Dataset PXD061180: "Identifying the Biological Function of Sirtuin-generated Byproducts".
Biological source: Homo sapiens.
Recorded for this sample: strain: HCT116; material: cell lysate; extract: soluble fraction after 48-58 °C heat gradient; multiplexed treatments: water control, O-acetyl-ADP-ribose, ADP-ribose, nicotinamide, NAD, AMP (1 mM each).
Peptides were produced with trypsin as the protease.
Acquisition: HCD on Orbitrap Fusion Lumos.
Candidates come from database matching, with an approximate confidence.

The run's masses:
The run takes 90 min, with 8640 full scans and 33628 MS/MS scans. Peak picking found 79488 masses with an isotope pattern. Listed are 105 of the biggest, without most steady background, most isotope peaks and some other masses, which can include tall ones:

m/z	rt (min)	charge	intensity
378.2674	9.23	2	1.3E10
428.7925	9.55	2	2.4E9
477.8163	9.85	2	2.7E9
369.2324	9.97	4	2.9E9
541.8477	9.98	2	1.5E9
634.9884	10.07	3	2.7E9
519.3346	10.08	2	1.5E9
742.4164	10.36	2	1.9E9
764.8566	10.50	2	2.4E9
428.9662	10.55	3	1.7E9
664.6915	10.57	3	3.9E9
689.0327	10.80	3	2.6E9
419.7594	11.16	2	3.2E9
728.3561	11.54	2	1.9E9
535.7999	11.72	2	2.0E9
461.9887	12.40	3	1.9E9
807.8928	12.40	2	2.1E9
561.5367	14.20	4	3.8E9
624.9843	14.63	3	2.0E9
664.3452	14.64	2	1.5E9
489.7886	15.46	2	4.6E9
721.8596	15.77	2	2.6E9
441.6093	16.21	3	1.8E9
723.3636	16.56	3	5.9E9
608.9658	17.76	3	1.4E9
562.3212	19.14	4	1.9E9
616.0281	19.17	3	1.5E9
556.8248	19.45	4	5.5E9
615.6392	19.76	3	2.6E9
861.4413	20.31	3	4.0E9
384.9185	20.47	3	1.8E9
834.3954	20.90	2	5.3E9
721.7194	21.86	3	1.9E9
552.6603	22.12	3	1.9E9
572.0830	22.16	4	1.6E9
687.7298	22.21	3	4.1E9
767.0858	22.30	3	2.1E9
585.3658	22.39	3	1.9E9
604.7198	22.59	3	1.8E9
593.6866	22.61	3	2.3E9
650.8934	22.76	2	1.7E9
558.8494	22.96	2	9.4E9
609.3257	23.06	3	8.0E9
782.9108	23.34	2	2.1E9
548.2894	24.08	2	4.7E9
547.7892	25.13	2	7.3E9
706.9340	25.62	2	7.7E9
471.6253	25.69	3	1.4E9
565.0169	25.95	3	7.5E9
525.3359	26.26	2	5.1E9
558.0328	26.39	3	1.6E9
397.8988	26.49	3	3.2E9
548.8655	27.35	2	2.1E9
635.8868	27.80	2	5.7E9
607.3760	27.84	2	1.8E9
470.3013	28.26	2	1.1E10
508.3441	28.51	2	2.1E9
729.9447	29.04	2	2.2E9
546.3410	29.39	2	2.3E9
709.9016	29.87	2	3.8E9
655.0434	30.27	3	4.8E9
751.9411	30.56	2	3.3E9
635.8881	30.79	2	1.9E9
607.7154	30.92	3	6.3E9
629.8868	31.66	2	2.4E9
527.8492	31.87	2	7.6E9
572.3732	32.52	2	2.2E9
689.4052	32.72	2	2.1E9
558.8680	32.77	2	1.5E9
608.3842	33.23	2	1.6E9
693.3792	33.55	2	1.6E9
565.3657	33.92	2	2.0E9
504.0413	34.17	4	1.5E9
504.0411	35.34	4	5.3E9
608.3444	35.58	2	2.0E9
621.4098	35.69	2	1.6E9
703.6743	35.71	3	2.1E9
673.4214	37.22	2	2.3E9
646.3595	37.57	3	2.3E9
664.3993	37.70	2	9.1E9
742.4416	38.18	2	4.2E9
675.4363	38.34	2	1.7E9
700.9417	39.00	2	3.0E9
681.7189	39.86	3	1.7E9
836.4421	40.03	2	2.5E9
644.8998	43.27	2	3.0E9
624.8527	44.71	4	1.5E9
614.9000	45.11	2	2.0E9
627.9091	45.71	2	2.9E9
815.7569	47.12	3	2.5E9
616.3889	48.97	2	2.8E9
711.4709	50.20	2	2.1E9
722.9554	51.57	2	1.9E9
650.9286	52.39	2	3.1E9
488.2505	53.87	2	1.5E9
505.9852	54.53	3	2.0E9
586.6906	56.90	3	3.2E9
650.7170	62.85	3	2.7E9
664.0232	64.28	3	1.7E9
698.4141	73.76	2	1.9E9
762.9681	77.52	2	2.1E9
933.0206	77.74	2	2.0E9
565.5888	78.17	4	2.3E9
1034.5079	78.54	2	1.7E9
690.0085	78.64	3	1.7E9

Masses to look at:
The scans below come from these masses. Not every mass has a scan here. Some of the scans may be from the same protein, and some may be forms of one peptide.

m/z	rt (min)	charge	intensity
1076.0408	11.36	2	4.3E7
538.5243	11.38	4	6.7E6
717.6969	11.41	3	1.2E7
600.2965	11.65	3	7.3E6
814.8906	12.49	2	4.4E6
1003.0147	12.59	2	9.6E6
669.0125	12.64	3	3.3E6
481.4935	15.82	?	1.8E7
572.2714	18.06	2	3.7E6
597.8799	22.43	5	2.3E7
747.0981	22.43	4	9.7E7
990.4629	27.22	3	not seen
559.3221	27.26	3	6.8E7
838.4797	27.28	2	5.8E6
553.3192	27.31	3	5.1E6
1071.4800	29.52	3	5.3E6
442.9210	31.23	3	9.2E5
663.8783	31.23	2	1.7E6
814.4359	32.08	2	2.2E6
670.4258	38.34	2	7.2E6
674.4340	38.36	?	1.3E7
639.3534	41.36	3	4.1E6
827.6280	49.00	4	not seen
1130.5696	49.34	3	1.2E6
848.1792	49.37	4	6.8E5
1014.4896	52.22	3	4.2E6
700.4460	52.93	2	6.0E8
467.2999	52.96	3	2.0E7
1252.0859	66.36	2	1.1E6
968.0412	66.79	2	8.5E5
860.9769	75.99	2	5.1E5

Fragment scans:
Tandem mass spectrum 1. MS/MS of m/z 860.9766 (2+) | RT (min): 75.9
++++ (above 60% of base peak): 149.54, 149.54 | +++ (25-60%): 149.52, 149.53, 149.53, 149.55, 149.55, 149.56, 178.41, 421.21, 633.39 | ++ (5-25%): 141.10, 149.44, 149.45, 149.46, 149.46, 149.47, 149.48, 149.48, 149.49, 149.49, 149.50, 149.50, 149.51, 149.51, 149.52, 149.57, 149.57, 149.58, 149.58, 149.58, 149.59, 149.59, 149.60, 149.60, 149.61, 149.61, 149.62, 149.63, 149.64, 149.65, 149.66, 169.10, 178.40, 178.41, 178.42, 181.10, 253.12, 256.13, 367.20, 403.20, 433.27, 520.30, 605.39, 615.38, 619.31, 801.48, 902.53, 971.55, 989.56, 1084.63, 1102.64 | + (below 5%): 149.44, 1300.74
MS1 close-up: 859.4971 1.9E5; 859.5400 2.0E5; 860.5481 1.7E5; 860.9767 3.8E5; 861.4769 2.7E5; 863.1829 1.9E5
Candidate: [TMTpro]-QSLPATSIPTPASF
Match confidence: 99%
From: E3 SUMO-protein ligase RanBP2 (RANBP2, P49792)
Assignments: y2 = 253.12; PAS internal = 256.13; PTPA internal = 367.20; y4-H2O = 403.20; y4 = 421.21; b1 = 433.27; b2 = 520.30; a3 = 605.39; b3-H2O = 615.38; y6 = 619.31; b3 = 633.39; b5 = 801.48; b6 = 902.53; b7-H2O = 971.55; b7 = 989.56; b8-H2O = 1084.63; b8 = 1102.64; b10 = 1300.74

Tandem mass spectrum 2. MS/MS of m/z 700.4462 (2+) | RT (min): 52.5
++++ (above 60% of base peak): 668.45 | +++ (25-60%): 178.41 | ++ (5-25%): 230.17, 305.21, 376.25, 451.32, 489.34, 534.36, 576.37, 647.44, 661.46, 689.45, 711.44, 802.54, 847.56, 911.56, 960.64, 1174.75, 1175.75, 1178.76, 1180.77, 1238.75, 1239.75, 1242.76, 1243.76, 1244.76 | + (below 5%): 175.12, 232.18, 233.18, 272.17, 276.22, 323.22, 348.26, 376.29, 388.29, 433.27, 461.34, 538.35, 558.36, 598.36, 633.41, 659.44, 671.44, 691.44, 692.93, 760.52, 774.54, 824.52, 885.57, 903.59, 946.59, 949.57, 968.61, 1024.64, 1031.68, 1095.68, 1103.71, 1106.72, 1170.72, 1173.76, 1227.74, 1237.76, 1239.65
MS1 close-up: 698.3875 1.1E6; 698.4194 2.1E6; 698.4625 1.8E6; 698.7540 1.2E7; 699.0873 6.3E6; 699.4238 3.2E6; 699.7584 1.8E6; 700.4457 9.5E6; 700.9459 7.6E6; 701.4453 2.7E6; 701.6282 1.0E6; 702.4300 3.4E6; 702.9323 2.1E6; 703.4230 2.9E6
Candidate: [TMTpro]-AISILM[Oxidation]K[TMTpro]
Match confidence: 98%
From: L-lactate dehydrogenase A chain (LDHA, P00338) (or a close relative)
Assignments: whole tag = 305.21; a1 = 348.26; b1 = 376.25; y1 = 451.32; a2 = 461.34; b2 = 489.34; y2-CH4SO = 534.36; b3-H2O = 558.36; b3 = 576.37; y2 = 598.36; y3-CH4SO = 647.44; a4 = 661.46; precursor-CH4SO 2+ = 668.45; b4-H2O = 671.44; b4 = 689.45; precursor-H2O 2+ = 691.44; y3 = 711.44; y4-CH4SO = 760.52; a5 = 774.54; b5 = 802.54; y4 = 824.52; y5-CH4SO = 847.56; b6-CH4SO = 885.57; y5 = 911.56; b6 = 949.57; y6-CH4SO = 960.64; y6 = 1024.64

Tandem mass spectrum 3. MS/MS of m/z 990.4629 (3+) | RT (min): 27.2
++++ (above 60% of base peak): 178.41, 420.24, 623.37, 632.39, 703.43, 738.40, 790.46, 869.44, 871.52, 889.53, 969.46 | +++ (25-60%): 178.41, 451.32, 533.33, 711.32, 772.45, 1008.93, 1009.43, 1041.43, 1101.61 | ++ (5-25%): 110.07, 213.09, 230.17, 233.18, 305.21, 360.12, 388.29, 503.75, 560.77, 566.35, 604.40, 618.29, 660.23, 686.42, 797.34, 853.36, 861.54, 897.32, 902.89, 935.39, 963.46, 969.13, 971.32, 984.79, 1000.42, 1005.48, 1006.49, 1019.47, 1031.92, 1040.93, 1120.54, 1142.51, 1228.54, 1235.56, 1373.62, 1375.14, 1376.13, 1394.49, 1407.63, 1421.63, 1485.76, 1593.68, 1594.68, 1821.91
Candidate: [TMTpro]-DLVASVPDM[Oxidation]QGDGEDNHMDGDK[TMTpro]
Match confidence: 99%
From: Dr1-associated corepressor (DRAP1, Q14919)
Assignments: imm(H) = 110.07; PD internal = 213.09; whole tag = 305.21; PDM[Oxidation] internal = 360.12; b1 = 420.24; y1 = 451.32; y6 2+ = 503.75; b2 = 533.33; y7 2+ = 560.77; y2 = 566.35; a3 = 604.40; y8 2+ = 618.29; y3 = 623.37; b3 = 632.39; PDM[Oxidation]QGD internal = 660.23; b4 = 703.43; y10 2+ = 711.32; y4 = 738.40; b5-H2O = 772.45; b5 = 790.46; y12 2+ = 797.34; a6 = 861.54; y5 = 869.44; b6-H2O = 871.52; b6 = 889.53; precursor-CH4SO 3+ = 969.13; precursor-NH3 3+ = 984.79; y6 = 1006.49; y16-CH4SO 2+ = 1008.93; y16-CH4SO 2+ isotope = 1009.43; y16-H2O 2+ = 1031.92; y16 2+ = 1040.93; b8 = 1101.61; y7 = 1120.54; y8 = 1235.56; y10 = 1421.63; y12 = 1593.68; y12 isotope = 1594.68

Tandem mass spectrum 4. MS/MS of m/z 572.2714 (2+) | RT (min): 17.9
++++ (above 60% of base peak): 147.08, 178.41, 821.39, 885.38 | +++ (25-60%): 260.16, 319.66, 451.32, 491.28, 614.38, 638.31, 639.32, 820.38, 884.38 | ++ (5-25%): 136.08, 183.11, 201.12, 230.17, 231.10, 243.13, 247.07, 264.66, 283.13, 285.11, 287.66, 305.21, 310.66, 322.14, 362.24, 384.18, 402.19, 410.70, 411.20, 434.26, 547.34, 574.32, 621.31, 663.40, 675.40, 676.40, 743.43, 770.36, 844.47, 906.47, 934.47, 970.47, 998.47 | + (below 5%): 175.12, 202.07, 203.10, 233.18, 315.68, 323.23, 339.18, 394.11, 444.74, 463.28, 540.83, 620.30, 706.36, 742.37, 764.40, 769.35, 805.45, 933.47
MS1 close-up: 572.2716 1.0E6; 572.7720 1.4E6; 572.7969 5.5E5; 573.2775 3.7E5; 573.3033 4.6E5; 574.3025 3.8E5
Candidate: [TMTpro]-GEM[Oxidation]MDLQ
Match confidence: 99%
From: L-lactate dehydrogenase A chain (LDHA, P00338) (or a close relative)
Assignments: y1 = 147.08; y2-NH3 = 243.13; y2 = 260.16; whole tag = 305.21; b1 = 362.24; M[Oxidation]MD internal = 394.11; a2 = 463.28; b2 = 491.28; b3-CH4SO = 574.32; b3-H2O = 620.30; b3 = 638.31; b4 = 769.35; b5-CH4SO = 820.38; b5 = 884.38; b6-CH4SO = 933.47

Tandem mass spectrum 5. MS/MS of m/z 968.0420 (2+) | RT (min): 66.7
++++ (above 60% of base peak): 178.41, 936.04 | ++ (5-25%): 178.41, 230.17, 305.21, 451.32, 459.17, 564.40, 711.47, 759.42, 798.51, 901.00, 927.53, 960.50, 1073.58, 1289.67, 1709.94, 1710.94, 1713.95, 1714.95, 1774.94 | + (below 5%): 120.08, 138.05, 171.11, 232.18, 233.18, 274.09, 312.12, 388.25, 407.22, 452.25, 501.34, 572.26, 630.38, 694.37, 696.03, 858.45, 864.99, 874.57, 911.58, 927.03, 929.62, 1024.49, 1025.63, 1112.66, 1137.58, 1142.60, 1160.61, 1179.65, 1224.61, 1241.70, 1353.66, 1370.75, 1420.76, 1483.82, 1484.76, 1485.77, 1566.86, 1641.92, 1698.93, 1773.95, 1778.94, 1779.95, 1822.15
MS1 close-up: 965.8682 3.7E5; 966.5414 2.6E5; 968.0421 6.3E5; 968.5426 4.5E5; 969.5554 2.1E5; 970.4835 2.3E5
Candidate: [TMTpro]-M[Oxidation]LEESNLSFLK[TMTpro]
Match confidence: 99%
From: Caspase-8 (CASP8, Q14790)
Assignments: imm(F) = 120.08; whole tag = 305.21; y1 = 451.32; b1 = 452.25; b2-CH4SO = 501.34; y2 = 564.40; b3-CH4SO = 630.38; b3 = 694.37; y3 = 711.47; b4-CH4SO = 759.42; y4 = 798.51; y5 = 911.58; precursor-CH4SO 2+ = 936.04; b6-CH4SO = 960.50; b6 = 1024.49; y6 = 1025.63; b7-CH4SO = 1073.58; y7 = 1112.66; b7 = 1137.58; b8-CH4SO = 1160.61; b8 = 1224.61; y8 = 1241.70; b9-H2O = 1353.66; y9 = 1370.75; b10-CH4SO = 1420.76; y10 = 1483.82; b10 = 1484.76; b10 isotope = 1485.77

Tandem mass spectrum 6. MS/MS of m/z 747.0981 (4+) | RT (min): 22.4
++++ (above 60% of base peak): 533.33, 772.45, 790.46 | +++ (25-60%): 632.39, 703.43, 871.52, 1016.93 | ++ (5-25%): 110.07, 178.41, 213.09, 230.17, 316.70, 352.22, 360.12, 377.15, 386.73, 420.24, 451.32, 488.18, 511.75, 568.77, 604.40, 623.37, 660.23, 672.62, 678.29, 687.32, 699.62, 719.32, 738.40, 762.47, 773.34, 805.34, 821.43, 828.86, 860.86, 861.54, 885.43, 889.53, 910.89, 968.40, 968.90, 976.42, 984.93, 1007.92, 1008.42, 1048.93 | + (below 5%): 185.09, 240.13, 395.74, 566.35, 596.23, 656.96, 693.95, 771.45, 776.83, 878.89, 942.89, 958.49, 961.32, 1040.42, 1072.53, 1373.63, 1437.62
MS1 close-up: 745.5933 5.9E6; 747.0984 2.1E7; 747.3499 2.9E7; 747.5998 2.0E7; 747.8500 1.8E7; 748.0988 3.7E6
Against scan 3, the neutral mass is about 16.00 Da heavier. Shared peaks include that scan's b3, b4, b5, b6, y1, y2, y3 and y4. Moved by the same mass, divided by the ion's charge: scan 3's y5 to 885.43, y6 2+ to 511.75, y7 2+ to 568.77, y10 to 1437.62, y10 2+ to 719.32.
Candidate: [TMTpro]-DLVASVPDM[Oxidation]QGDGEDNHM[Oxidation]DGDK[TMTpro]
Match confidence: 99%
From: Dr1-associated corepressor (DRAP1, Q14919)
Assignments: imm(H) = 110.07; PD-CO internal = 185.09; PD internal = 213.09; PDM[Oxidation] internal = 360.12; b1 = 420.24; y1 = 451.32; PDM[Oxidation]Q internal = 488.18; y6 2+ = 511.75; b2 = 533.33; y2 = 566.35; y7 2+ = 568.77; a3 = 604.40; y3 = 623.37; b3 = 632.39; PDM[Oxidation]QGD internal = 660.23; y10-CH4SO 2+ = 687.32; y16 3+ = 699.62; b4 = 703.43; y10 2+ = 719.32; y4 = 738.40; a5 = 762.47; b5-H2O = 772.45; y12-CH4SO 2+ = 773.34; y11 2+ = 776.83; b5 = 790.46; y12 2+ = 805.34; y5-CH4SO = 821.43; y13-NH3 2+ = 860.86; a6 = 861.54; b6-H2O = 871.52; y5 = 885.43; b6 = 889.53; y14-CH4SO 2+ = 910.89; y14 2+ = 942.89; y6-CH4SO = 958.49; y16-CH4SO 2+ = 1016.93; y16-NH3 2+ = 1040.42; y16 2+ = 1048.93; y7-CH4SO = 1072.53; y10-CH4SO = 1373.63; y10 = 1437.62

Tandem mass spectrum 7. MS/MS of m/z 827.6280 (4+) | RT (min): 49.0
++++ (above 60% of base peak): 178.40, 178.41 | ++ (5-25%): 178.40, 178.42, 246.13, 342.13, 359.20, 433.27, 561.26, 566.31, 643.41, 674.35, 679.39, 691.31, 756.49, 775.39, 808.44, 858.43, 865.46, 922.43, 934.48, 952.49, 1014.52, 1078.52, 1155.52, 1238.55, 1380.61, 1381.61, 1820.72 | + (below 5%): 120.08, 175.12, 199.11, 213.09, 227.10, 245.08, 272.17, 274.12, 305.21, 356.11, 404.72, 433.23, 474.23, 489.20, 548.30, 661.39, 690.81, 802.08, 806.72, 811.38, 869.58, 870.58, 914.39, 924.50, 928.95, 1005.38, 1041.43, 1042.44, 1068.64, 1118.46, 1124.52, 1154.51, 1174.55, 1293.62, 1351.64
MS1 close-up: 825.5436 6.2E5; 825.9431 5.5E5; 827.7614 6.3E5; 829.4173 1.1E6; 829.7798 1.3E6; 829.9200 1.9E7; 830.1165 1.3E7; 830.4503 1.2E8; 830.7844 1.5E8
Candidate: [TMTpro]-SSSLEGSPDEFSNGEELC[Carbamidomethyl]GVM[Oxidation]TISDSPR
Match confidence: 99%
From: Caspase-8 (CASP8, Q14790)
Assignments: imm(F) = 120.08; y1 = 175.12; y2 = 272.17; whole tag = 305.21; PDE internal = 342.13; y3 = 359.20; y4 = 474.23; PDEF internal = 489.20; b3-H2O = 548.30; y5 = 561.26; b3 = 566.31; b4-H2O = 661.39; y6 = 674.35; b4 = 679.39; y7 = 775.39; b5 = 808.44; y8-CH4SO = 858.43; b6 = 865.46; y8 = 922.43; a7 = 924.50; b7-H2O = 934.48; b7 = 952.49; y10-CH4SO = 1014.52; y10 = 1078.52; y11-CH4SO = 1174.55; y11 = 1238.55; b10 = 1293.62; y12 = 1351.64

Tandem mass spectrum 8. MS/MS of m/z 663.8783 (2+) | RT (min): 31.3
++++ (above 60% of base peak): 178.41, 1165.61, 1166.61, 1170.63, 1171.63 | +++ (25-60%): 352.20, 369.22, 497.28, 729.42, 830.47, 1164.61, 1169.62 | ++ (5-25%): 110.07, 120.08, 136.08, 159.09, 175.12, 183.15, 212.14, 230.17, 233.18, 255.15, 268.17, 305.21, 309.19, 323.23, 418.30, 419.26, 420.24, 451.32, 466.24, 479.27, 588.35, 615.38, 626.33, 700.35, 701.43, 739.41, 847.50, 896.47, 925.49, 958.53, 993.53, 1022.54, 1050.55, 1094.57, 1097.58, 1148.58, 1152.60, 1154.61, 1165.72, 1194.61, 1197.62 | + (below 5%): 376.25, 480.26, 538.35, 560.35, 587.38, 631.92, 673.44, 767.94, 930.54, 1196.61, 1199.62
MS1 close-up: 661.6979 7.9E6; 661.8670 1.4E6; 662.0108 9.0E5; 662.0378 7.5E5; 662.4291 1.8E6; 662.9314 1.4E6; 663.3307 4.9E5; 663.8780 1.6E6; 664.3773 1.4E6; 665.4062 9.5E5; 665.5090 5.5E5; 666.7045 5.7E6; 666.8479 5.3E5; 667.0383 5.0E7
Candidate: [TMTpro]-PWLEQPPR
Match confidence: 99%
From: Tectonin beta-propeller repeat-containing protein 2 (TECPR2, O15040)
Assignments: imm(W) = 159.09; y1 = 175.12; y2-NH3 = 255.15; whole tag = 305.21; y3-NH3 = 352.20; y3 = 369.22; y4-H2O = 479.27; y4-NH3 = 480.26; y4 = 497.28; a2 = 560.35; b2 = 588.35; y5 = 626.33; a3 = 673.44; b3 = 701.43; y6 = 739.41; b4 = 830.47; y7 = 925.49; a5 = 930.54; b5 = 958.53

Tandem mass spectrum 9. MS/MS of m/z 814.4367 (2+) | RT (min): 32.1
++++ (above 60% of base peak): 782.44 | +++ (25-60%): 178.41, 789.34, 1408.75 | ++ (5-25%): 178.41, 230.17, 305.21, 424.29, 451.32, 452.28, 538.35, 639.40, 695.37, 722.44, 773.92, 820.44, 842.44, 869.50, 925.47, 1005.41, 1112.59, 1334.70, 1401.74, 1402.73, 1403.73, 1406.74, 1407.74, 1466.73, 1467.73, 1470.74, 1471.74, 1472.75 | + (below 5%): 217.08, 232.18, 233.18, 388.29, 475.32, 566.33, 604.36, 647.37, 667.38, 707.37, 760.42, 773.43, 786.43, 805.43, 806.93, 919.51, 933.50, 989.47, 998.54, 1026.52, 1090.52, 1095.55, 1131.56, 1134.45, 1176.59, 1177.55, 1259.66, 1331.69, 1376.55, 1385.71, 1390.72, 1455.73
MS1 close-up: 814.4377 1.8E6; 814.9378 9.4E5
Candidate: [TMTpro]-FNEFM[Oxidation]TSK[TMTpro]
Match confidence: 99%
From: Isoform 2 of Formin-binding protein 1 (FNBP1, Q96RU3-2) (or a close relative)
Assignments: whole tag = 305.21; a1 = 424.29; y1 = 451.32; b1 = 452.28; y2 = 538.35; b2 = 566.33; y3 = 639.40; b3 = 695.37; y4-CH4SO = 722.44; precursor-CH4SO 2+ = 782.44; y4 = 786.43; precursor-H2O 2+ = 805.43; b4 = 842.44; y5-CH4SO = 869.50; b5-CH4SO = 925.47; y5 = 933.50; b5 = 989.47; y6-CH4SO = 998.54; b6-CH4SO = 1026.52; b6 = 1090.52; y7-CH4SO = 1112.59; y7 = 1176.59; b7 = 1177.55

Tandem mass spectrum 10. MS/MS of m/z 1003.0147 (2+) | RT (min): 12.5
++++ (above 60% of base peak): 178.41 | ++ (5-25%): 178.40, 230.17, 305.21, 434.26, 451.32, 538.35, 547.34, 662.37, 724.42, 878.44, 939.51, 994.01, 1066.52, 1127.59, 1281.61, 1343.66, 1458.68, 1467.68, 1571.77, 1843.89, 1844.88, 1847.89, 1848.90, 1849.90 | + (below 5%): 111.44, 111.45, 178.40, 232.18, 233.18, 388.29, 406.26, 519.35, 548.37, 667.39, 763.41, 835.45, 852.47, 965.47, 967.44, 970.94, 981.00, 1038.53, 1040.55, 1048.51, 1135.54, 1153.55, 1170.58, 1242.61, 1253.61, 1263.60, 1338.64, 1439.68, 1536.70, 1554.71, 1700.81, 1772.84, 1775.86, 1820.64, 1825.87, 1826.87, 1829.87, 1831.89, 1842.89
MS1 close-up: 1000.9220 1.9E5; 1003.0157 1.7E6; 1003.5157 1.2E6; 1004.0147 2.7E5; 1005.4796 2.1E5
Candidate: [TMTpro]-EIDTDSTSQGESK[TMTpro]
Match confidence: 99%
From: E3 SUMO-protein ligase RanBP2 (RANBP2, P49792)
Assignments: whole tag = 305.21; a1 = 406.26; b1 = 434.26; y1 = 451.32; a2 = 519.35; y2 = 538.35; b2 = 547.34; b3 = 662.37; y3 = 667.39; y4 = 724.42; b4 = 763.41; y5-NH3 = 835.45; y5 = 852.47; b5 = 878.44; y6 = 939.51; b6 = 965.47; precursor-H2O 2+ = 994.01; a7 = 1038.53; y7 = 1040.55; b7-H2O = 1048.51; b7 = 1066.52; y8 = 1127.59; b8-H2O = 1135.54; b8 = 1153.55; y9 = 1242.61; a9 = 1253.61; b9-H2O = 1263.60; b9 = 1281.61; b10 = 1338.64; y10 = 1343.66; a11 = 1439.68; y11 = 1458.68; b11 = 1467.68; b12-H2O = 1536.70; b12 = 1554.71; y12 = 1571.77

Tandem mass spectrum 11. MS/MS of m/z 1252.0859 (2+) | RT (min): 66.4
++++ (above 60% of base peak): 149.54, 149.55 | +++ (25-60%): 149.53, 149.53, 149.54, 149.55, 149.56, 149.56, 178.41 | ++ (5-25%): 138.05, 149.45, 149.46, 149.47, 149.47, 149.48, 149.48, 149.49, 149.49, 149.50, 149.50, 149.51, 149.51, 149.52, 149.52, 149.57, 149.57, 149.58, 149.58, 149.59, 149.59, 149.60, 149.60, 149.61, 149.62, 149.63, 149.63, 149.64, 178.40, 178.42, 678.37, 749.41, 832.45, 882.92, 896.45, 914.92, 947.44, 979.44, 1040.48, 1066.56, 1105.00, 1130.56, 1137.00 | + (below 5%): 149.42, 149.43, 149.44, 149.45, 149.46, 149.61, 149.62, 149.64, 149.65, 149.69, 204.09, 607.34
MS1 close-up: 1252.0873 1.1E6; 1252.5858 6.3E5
Candidate: [TMTpro]-SSQAAM[Oxidation]PHPEDLEDEWEVI
Match confidence: 90%
From: Tectonin beta-propeller repeat-containing protein 2 (TECPR2, O15040)
Assignments: b3 = 607.34; b4 = 678.37; b5 = 749.41; b6-CH4SO = 832.45; b6 = 896.45; b14 2+ = 914.92; b15 2+ = 979.44; b8-CH4SO = 1066.56; b8 = 1130.56; b17 2+ = 1137.00

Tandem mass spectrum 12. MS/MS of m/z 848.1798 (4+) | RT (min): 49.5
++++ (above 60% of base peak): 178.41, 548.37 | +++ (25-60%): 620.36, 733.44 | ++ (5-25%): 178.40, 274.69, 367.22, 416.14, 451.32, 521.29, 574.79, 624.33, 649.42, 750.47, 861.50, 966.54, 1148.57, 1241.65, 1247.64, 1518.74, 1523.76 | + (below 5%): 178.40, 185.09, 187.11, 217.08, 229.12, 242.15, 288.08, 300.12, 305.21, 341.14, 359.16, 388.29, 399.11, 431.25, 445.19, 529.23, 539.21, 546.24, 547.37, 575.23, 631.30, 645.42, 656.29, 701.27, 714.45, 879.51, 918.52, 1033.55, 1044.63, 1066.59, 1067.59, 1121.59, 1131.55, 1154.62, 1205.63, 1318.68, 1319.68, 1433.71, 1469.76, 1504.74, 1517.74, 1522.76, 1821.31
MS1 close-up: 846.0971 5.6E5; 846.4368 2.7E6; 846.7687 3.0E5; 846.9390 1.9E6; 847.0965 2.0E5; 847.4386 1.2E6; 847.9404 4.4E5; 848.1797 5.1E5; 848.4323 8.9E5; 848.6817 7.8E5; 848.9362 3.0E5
Candidate: [TMTpro]-TDVIQGDDVADATSEVEVSSTSETTPK[TMTpro]
Match confidence: 99%
From: E3 SUMO-protein ligase RanBP2 (RANBP2, P49792)
Assignments: VS internal = 187.11; SE internal = 217.08; EV internal = 229.12; IQ internal = 242.15; y2 2+ = 274.69; GDD internal = 288.08; whole tag = 305.21; ADAT internal = 359.16; y4-NH3 2+ = 367.22; QGDD internal = 416.14; y5-H2O 2+ = 431.25; SEVE internal = 445.19; y1 = 451.32; b2 = 521.29; y2 = 548.37; b3 = 620.36; y3 = 649.42; b4 = 733.44; y4 = 750.47; b5 = 861.50; y5 = 879.51; b6 = 918.52; y6 = 966.54; b7 = 1033.55; y7 = 1067.59; b8-NH3 = 1131.55; b8 = 1148.57; y8 = 1154.62; y9 = 1241.65; b9 = 1247.64; b10 = 1318.68; b10 isotope = 1319.68; b11 = 1433.71; y11 = 1469.76; b12 = 1504.74

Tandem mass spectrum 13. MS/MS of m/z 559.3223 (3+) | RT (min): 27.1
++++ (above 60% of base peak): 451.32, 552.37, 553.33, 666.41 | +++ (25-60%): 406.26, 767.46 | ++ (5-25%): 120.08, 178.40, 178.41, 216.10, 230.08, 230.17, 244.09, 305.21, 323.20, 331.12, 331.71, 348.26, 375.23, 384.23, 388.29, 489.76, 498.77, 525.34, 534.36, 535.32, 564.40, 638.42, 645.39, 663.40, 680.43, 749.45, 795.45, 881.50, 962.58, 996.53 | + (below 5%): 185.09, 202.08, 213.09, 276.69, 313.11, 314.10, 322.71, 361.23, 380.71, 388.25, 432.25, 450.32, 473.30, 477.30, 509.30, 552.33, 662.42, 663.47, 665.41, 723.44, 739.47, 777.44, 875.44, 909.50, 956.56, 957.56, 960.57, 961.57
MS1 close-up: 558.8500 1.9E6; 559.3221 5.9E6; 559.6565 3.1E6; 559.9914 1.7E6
Candidate: [TMTpro]-TFLTNDQTK[TMTpro]
Match confidence: 99%
From: E3 SUMO-protein ligase RanBP2 (RANBP2, P49792) (or a close relative)
Assignments: imm(F) = 120.08; ND-CO internal = 202.08; TN internal = 216.10; ND internal = 230.08; DQ internal = 244.09; y2 2+ = 276.69; whole tag = 305.21; TND-H2O internal = 313.11; TND internal = 331.12; y3-H2O 2+ = 331.71; b1 = 406.26; y1 = 451.32; a2 = 525.34; y2-H2O = 534.36; b2-H2O = 535.32; y2 = 552.37; b2 = 553.33; a3 = 638.42; y3-H2O = 662.42; y3-NH3 = 663.40; b3 = 666.41; y3 = 680.43; a4 = 739.47; b4-H2O = 749.45; b4 = 767.46; y4-H2O = 777.44; y4 = 795.45; b5 = 881.50; y5 = 909.50; b6 = 996.53

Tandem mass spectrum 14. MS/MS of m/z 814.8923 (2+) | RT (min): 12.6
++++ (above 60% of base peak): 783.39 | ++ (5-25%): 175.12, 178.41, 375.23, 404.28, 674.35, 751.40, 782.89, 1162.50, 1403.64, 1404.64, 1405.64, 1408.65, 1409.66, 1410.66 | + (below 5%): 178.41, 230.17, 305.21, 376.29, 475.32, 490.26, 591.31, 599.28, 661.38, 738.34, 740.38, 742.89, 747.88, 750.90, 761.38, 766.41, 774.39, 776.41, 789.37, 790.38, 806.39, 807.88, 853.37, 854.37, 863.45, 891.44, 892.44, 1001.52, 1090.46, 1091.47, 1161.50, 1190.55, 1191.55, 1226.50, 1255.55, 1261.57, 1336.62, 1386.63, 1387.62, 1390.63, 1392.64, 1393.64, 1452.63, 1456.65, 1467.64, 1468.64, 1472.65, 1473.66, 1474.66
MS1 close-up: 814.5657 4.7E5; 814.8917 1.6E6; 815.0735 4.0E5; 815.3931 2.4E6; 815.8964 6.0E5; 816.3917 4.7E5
Candidate: [TMTpro]-VAGEDDM[Oxidation]TDSLR
Match confidence: 90%
From: Nucleoredoxin (NXN, Q6DKJ4)
Assignments: y1 = 175.12; whole tag = 305.21; y3 = 375.23; a1 = 376.29; b1 = 404.28; b2 = 475.32; y4 = 490.26; y5 = 591.31; b4 = 661.38; y6-CH4SO = 674.35; y6 = 738.34; b5 = 776.41; precursor-CH4SO 2+ = 782.89; y7-CH4SO = 789.37; y7 = 853.37; a6 = 863.45; b6 = 891.44; b6 isotope = 892.44; y10-CH4SO = 1090.46; y11-CH4SO = 1161.50; b9-CH4SO = 1190.55

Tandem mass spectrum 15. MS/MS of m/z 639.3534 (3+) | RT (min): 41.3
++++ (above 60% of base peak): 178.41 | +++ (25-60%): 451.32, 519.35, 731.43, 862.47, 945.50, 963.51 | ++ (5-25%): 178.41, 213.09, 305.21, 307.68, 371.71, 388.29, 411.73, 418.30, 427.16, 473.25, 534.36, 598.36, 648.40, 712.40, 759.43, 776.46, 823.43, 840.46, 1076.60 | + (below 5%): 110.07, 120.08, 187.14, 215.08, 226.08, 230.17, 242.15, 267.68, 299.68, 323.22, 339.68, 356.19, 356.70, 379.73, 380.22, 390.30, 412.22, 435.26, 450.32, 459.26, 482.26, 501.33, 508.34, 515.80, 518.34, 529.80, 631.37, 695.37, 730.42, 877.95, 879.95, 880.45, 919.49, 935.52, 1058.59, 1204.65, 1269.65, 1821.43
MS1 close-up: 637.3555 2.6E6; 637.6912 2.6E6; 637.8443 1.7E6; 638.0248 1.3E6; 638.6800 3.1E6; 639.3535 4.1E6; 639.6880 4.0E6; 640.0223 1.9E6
Candidate: [TMTpro]-ITPDMTLQNM[Oxidation]K[TMTpro]
Match confidence: 99%
From: E3 SUMO-protein ligase RanBP2 (RANBP2, P49792)
Assignments: PD internal = 213.09; LQ internal = 242.15; y2-CH4SO 2+ = 267.68; y2 2+ = 299.68; whole tag = 305.21; LQN internal = 356.19; y3 2+ = 356.70; a1 = 390.30; y4-NH3 2+ = 412.22; b1 = 418.30; y1 = 451.32; b2-H2O = 501.33; b2 = 519.35; y2-CH4SO = 534.36; y2 = 598.36; y3-CH4SO = 648.40; y3-NH3 = 695.37; y3 = 712.40; b4 = 731.43; y4-CH4SO = 776.46; y4-NH3 = 823.43; y4 = 840.46; b5 = 862.47; a6 = 935.52; b6-H2O = 945.50; b6 = 963.51; b7-H2O = 1058.59; b7 = 1076.60; b8 = 1204.65

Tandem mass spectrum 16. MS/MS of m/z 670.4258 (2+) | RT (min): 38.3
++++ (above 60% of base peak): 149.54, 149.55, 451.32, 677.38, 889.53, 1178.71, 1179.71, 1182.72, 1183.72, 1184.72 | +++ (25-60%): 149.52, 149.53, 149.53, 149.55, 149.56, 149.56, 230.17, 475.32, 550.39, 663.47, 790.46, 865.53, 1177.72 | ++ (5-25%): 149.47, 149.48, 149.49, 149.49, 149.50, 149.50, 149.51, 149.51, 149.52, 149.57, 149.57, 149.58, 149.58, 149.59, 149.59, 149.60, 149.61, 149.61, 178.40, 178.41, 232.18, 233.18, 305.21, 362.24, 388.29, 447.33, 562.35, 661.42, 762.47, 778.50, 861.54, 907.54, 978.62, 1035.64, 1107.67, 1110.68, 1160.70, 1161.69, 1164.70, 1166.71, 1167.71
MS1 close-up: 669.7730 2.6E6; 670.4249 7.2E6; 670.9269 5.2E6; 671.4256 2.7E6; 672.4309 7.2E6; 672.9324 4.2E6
Candidate: [TMTpro]-GISDLVK[TMTpro]
Match confidence: 99%
From: L-lactate dehydrogenase A chain (LDHA, P00338)
Assignments: whole tag = 305.21; b1 = 362.24; a2 = 447.33; y1 = 451.32; b2 = 475.32; y2 = 550.39; b3 = 562.35; precursor-H2O 2+ = 661.42; y3 = 663.47; b4 = 677.38; a5 = 762.47; y4 = 778.50; b5 = 790.46; a6 = 861.54; y5 = 865.53; b6 = 889.53; y6 = 978.62

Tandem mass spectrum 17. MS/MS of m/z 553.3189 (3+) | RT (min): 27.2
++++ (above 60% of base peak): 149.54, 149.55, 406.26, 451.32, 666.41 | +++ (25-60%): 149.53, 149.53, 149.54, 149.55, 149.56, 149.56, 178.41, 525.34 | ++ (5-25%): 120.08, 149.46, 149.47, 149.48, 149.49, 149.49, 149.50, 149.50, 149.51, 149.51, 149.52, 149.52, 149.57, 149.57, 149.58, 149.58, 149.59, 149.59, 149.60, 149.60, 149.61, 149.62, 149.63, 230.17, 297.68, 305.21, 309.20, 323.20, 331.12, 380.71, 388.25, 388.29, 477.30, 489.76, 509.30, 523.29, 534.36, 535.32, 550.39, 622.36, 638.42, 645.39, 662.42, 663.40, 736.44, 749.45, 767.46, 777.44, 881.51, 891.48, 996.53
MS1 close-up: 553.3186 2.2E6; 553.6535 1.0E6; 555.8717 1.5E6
Compared with scan 13, the neutral mass is about 18.01 Da lighter. The peaks in common include scan 13's b1, b3, b4, b5, b6 and y1. Shifted by that mass: that scan's y2 to 534.36, y3 to 662.42, y4 to 777.44, y5 to 891.48.
Candidate: [TMTpro]-TFLTNDQT[Dehydrated]K[TMTpro]
Match confidence: 85%
From: E3 SUMO-protein ligase RanBP2 (RANBP2, P49792) (or a close relative)
Assignments: imm(F) = 120.08; whole tag = 305.21; y3-NH3 2+ = 323.20; TND internal = 331.12; y4-NH3 2+ = 380.71; b1 = 406.26; y1 = 451.32; a2 = 525.34; y2 = 534.36; b2-H2O = 535.32; a3 = 638.42; y3-NH3 = 645.39; y3 = 662.42; b3 = 666.41; b4-H2O = 749.45; b4 = 767.46; y4 = 777.44; b5 = 881.51; y5 = 891.48; b6 = 996.53

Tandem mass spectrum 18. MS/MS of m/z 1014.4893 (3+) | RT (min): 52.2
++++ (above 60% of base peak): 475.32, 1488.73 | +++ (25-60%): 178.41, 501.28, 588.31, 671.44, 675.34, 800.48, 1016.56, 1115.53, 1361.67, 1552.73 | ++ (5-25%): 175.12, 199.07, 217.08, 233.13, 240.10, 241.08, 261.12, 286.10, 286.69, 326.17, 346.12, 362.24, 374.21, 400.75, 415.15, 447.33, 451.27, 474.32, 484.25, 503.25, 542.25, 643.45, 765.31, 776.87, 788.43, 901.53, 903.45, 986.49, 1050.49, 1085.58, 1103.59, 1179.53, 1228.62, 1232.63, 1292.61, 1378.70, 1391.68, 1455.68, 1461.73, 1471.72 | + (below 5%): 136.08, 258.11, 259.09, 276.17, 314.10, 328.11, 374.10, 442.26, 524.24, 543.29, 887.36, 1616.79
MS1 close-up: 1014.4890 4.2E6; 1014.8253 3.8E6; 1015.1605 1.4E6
Candidate: [TMTpro]-GIPVETDSEEQPYLEM[Oxidation]DLSSPQTR
Match confidence: 99%
From: Caspase-8 (CASP8, Q14790)
Assignments: imm(Y) = 136.08; y1 = 175.12; TD-H2O internal = 199.07; TD internal = 217.08; PY-CO internal = 233.13; EQ-H2O internal = 240.10; EE-H2O internal = 241.08; EQ internal = 258.11; EE internal = 259.09; PY internal = 261.12; y2 = 276.17; PVE internal = 326.17; ETD-H2O internal = 328.11; ETD internal = 346.12; b1 = 362.24; PYL internal = 374.21; a2 = 447.33; b2 = 475.32; y4-NH3 = 484.25; y4 = 501.28; PYLE internal = 503.25; PVETD internal = 542.25; y5 = 588.31; a4 = 643.45; b4 = 671.44; y6 = 675.34; PYLEM[Oxidation]D internal = 765.31; y13 2+ = 776.87; y7 = 788.43; b5 = 800.48; b6 = 901.53; y8 = 903.45; y9-CH4SO = 986.49; b7 = 1016.56; y9 = 1050.49; b8-H2O = 1085.58; b8 = 1103.59; y10-CH4SO = 1115.53; y10 = 1179.53; y11-CH4SO = 1228.62; b9 = 1232.63; y11 = 1292.61; b10 = 1361.67; y12-CH4SO = 1391.68; y12 = 1455.68; b11-H2O = 1471.72; y13-CH4SO = 1488.73; y13 = 1552.73; y14-CH4SO = 1616.79

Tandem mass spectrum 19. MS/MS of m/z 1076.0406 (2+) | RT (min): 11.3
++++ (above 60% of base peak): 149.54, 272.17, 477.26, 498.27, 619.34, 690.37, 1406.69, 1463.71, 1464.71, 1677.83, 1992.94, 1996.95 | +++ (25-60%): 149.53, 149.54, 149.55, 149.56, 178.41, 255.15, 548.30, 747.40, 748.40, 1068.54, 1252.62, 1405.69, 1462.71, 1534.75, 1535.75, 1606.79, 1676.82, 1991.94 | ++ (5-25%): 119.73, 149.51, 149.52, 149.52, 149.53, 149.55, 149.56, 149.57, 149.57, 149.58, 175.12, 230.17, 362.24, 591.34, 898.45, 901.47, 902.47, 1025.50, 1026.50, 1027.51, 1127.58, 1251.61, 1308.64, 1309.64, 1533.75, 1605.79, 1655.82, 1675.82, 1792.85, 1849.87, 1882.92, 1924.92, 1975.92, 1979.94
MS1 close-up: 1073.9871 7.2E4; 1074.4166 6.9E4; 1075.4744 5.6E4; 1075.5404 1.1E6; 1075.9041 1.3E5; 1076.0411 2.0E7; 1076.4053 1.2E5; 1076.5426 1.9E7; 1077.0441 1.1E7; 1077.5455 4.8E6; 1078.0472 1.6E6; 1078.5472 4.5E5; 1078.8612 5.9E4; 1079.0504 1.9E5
Candidate: [TMTpro]-GDAAAGPGPGAGAGAAAEPEPR
Match confidence: 99%
From: Nucleoredoxin (NXN, Q6DKJ4)
Assignments: y1 = 175.12; y2-NH3 = 255.15; y2 = 272.17; b1 = 362.24; b2 = 477.26; y4 = 498.27; b3 = 548.30; a4 = 591.34; b4 = 619.34; b5 = 690.37; b6 = 747.40; b8 = 901.47; y11 = 1025.50

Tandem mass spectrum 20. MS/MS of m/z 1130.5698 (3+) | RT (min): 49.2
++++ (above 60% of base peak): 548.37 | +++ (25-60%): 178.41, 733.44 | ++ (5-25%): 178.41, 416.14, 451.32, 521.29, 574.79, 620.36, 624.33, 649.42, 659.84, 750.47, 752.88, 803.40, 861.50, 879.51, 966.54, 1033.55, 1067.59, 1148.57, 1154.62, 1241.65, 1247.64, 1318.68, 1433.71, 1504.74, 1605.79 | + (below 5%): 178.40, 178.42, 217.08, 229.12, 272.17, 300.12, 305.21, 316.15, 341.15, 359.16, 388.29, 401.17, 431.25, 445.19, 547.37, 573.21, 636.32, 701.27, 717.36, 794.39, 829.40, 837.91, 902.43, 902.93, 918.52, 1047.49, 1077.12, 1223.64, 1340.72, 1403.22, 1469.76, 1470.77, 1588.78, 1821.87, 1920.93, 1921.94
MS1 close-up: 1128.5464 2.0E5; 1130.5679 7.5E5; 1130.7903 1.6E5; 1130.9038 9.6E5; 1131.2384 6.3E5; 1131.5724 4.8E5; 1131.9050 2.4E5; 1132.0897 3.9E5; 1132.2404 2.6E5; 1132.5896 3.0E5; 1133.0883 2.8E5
The same neutral mass as scan 12, at another charge and at about the same time. Recurring here: that scan's y3, y4, y5, y6, y7, y8, y9 and y11.
Candidate: [TMTpro]-TDVIQGDDVADATSEVEVSSTSETTPK[TMTpro]
Match confidence: 99%
From: E3 SUMO-protein ligase RanBP2 (RANBP2, P49792)
Assignments: SE internal = 217.08; EV internal = 229.12; whole tag = 305.21; SEV internal = 316.15; ADAT internal = 359.16; DDVA internal = 401.17; QGDD internal = 416.14; y5-H2O 2+ = 431.25; SEVE internal = 445.19; y1 = 451.32; b2 = 521.29; y2 = 548.37; b3 = 620.36; y3 = 649.42; b4 = 733.44; y4 = 750.47; b5 = 861.50; y5 = 879.51; b6 = 918.52; y6 = 966.54; b7 = 1033.55; y7 = 1067.59; b8 = 1148.57; y8 = 1154.62; y9-H2O = 1223.64; y9 = 1241.65; b9 = 1247.64; b10 = 1318.68; y10 = 1340.72; b11 = 1433.71; y11 = 1469.76; y11 isotope = 1470.77; b12 = 1504.74; b13-NH3 = 1588.78; b13 = 1605.79; b15 = 1821.87; b16 = 1920.93; b16 isotope = 1921.94

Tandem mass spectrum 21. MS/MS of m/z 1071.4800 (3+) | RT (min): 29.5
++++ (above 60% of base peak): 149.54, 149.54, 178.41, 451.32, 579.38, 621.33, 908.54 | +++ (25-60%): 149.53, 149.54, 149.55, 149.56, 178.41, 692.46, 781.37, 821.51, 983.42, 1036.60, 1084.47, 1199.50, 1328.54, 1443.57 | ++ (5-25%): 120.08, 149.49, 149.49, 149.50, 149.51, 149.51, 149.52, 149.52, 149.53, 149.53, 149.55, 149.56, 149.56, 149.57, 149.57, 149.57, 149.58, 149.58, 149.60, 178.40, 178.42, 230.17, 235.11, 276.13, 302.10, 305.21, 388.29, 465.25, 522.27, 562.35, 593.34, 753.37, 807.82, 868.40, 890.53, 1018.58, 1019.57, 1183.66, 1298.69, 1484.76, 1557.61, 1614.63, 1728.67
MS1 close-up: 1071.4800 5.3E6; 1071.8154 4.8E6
Candidate: [TMTpro]-C[Carbamidomethyl]GVC[Carbamidomethyl]SDTDEDNGNGEDFQSELQK[TMTpro]
Match confidence: 99%
From: E3 SUMO-protein ligase RanBP2 (RANBP2, P49792)
Assignments: imm(F) = 120.08; FQ internal = 276.13; GED internal = 302.10; whole tag = 305.21; y1 = 451.32; b1 = 465.25; b2 = 522.27; y2-NH3 = 562.35; y2 = 579.38; a3 = 593.34; b3 = 621.33; y3 = 692.46; a4 = 753.37; b4 = 781.37; y4 = 821.51; b5 = 868.40; y5-H2O = 890.53; y5 = 908.54; b6 = 983.42; y6-H2O = 1018.58; y6-NH3 = 1019.57; y6 = 1036.60; b7 = 1084.47; y7 = 1183.66; b8 = 1199.50; y8 = 1298.69; b9 = 1328.54; b10 = 1443.57; y10 = 1484.76; b11 = 1557.61; b12 = 1614.63; b13 = 1728.67

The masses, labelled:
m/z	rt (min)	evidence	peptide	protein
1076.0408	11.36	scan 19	[TMTpro]-GDAAAGPGPGAGAGAAAEPEPR	NXN
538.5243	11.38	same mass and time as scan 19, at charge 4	[TMTpro]-GDAAAGPGPGAGAGAAAEPEPR	NXN
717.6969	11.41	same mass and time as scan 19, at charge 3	[TMTpro]-GDAAAGPGPGAGAGAAAEPEPR	NXN
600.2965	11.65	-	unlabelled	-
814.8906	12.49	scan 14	[TMTpro]-VAGEDDM[Oxidation]TDSLR	NXN
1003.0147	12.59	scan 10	[TMTpro]-EIDTDSTSQGESK[TMTpro]	RANBP2
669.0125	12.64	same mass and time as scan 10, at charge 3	[TMTpro]-EIDTDSTSQGESK[TMTpro]	RANBP2
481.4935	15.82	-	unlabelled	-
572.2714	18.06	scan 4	[TMTpro]-GEM[Oxidation]MDLQ	LDHA (or a close relative)
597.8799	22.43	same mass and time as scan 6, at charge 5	[TMTpro]-DLVASVPDM[Oxidation]QGDGEDNHM[Oxidation]DGDK[TMTpro]	DRAP1
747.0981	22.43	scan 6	[TMTpro]-DLVASVPDM[Oxidation]QGDGEDNHM[Oxidation]DGDK[TMTpro]	DRAP1
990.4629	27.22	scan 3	[TMTpro]-DLVASVPDM[Oxidation]QGDGEDNHMDGDK[TMTpro]	DRAP1
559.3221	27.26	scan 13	[TMTpro]-TFLTNDQTK[TMTpro]	RANBP2 (or a close relative)
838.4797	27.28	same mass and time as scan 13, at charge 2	[TMTpro]-TFLTNDQTK[TMTpro]	RANBP2 (or a close relative)
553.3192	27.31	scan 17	[TMTpro]-TFLTNDQT[Dehydrated]K[TMTpro]	RANBP2 (or a close relative)
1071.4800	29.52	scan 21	[TMTpro]-C[Carbamidomethyl]GVC[Carbamidomethyl]SDTDEDNGNGEDFQSELQK[TMTpro]	RANBP2
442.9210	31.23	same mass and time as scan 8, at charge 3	[TMTpro]-PWLEQPPR	TECPR2
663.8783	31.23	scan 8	[TMTpro]-PWLEQPPR	TECPR2
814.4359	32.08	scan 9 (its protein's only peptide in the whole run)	[TMTpro]-FNEFM[Oxidation]TSK[TMTpro]	FNBP1 (or a close relative) (rests on one peptide)
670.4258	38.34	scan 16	[TMTpro]-GISDLVK[TMTpro]	LDHA
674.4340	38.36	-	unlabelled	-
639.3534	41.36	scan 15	[TMTpro]-ITPDMTLQNM[Oxidation]K[TMTpro]	RANBP2
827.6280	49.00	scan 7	[TMTpro]-SSSLEGSPDEFSNGEELC[Carbamidomethyl]GVM[Oxidation]TISDSPR	CASP8
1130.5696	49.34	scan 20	[TMTpro]-TDVIQGDDVADATSEVEVSSTSETTPK[TMTpro]	RANBP2
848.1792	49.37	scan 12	[TMTpro]-TDVIQGDDVADATSEVEVSSTSETTPK[TMTpro]	RANBP2
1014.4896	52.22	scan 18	[TMTpro]-GIPVETDSEEQPYLEM[Oxidation]DLSSPQTR	CASP8
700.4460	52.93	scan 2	[TMTpro]-AISILM[Oxidation]K[TMTpro]	LDHA (or a close relative)
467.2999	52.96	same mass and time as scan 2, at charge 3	[TMTpro]-AISILM[Oxidation]K[TMTpro]	LDHA (or a close relative)
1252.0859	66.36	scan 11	[TMTpro]-SSQAAM[Oxidation]PHPEDLEDEWEVI	TECPR2
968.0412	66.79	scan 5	[TMTpro]-M[Oxidation]LEESNLSFLK[TMTpro]	CASP8
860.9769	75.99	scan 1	[TMTpro]-QSLPATSIPTPASF	RANBP2

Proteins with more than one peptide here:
- Scans 1, 10, 12, 13, 15, 17, 20 and 21: 6 peptides of E3 SUMO-protein ligase RanBP2 (RANBP2, P49792). These scans cover residues 1508-1521, 2182-2190, 2386-2396, 2480-2506, 2737-2759 and 2824-2836 of its 3224 residues. 1 of the peptides could also come from a close relative.
- Scans 2, 4 and 16: 3 peptides of L-lactate dehydrogenase A chain (LDHA, P00338). These scans cover residues 36-42, 60-66 and 299-305 of its 332 residues. 2 of the peptides could also come from a close relative.
- Scans 5, 7 and 18: 3 peptides of Caspase-8 (CASP8, Q14790). These scans cover residues 53-63, 186-213 and 368-391 of its 479 residues.
- Scans 8 and 11: 2 peptides of Tectonin beta-propeller repeat-containing protein 2 (TECPR2, O15040). These scans cover residues 738-745 and 1393-1411 of its 1411 residues.
- Scans 14 and 19: 2 peptides of Nucleoredoxin (NXN, Q6DKJ4). These scans cover residues 62-83 and 372-383 of its 435 residues.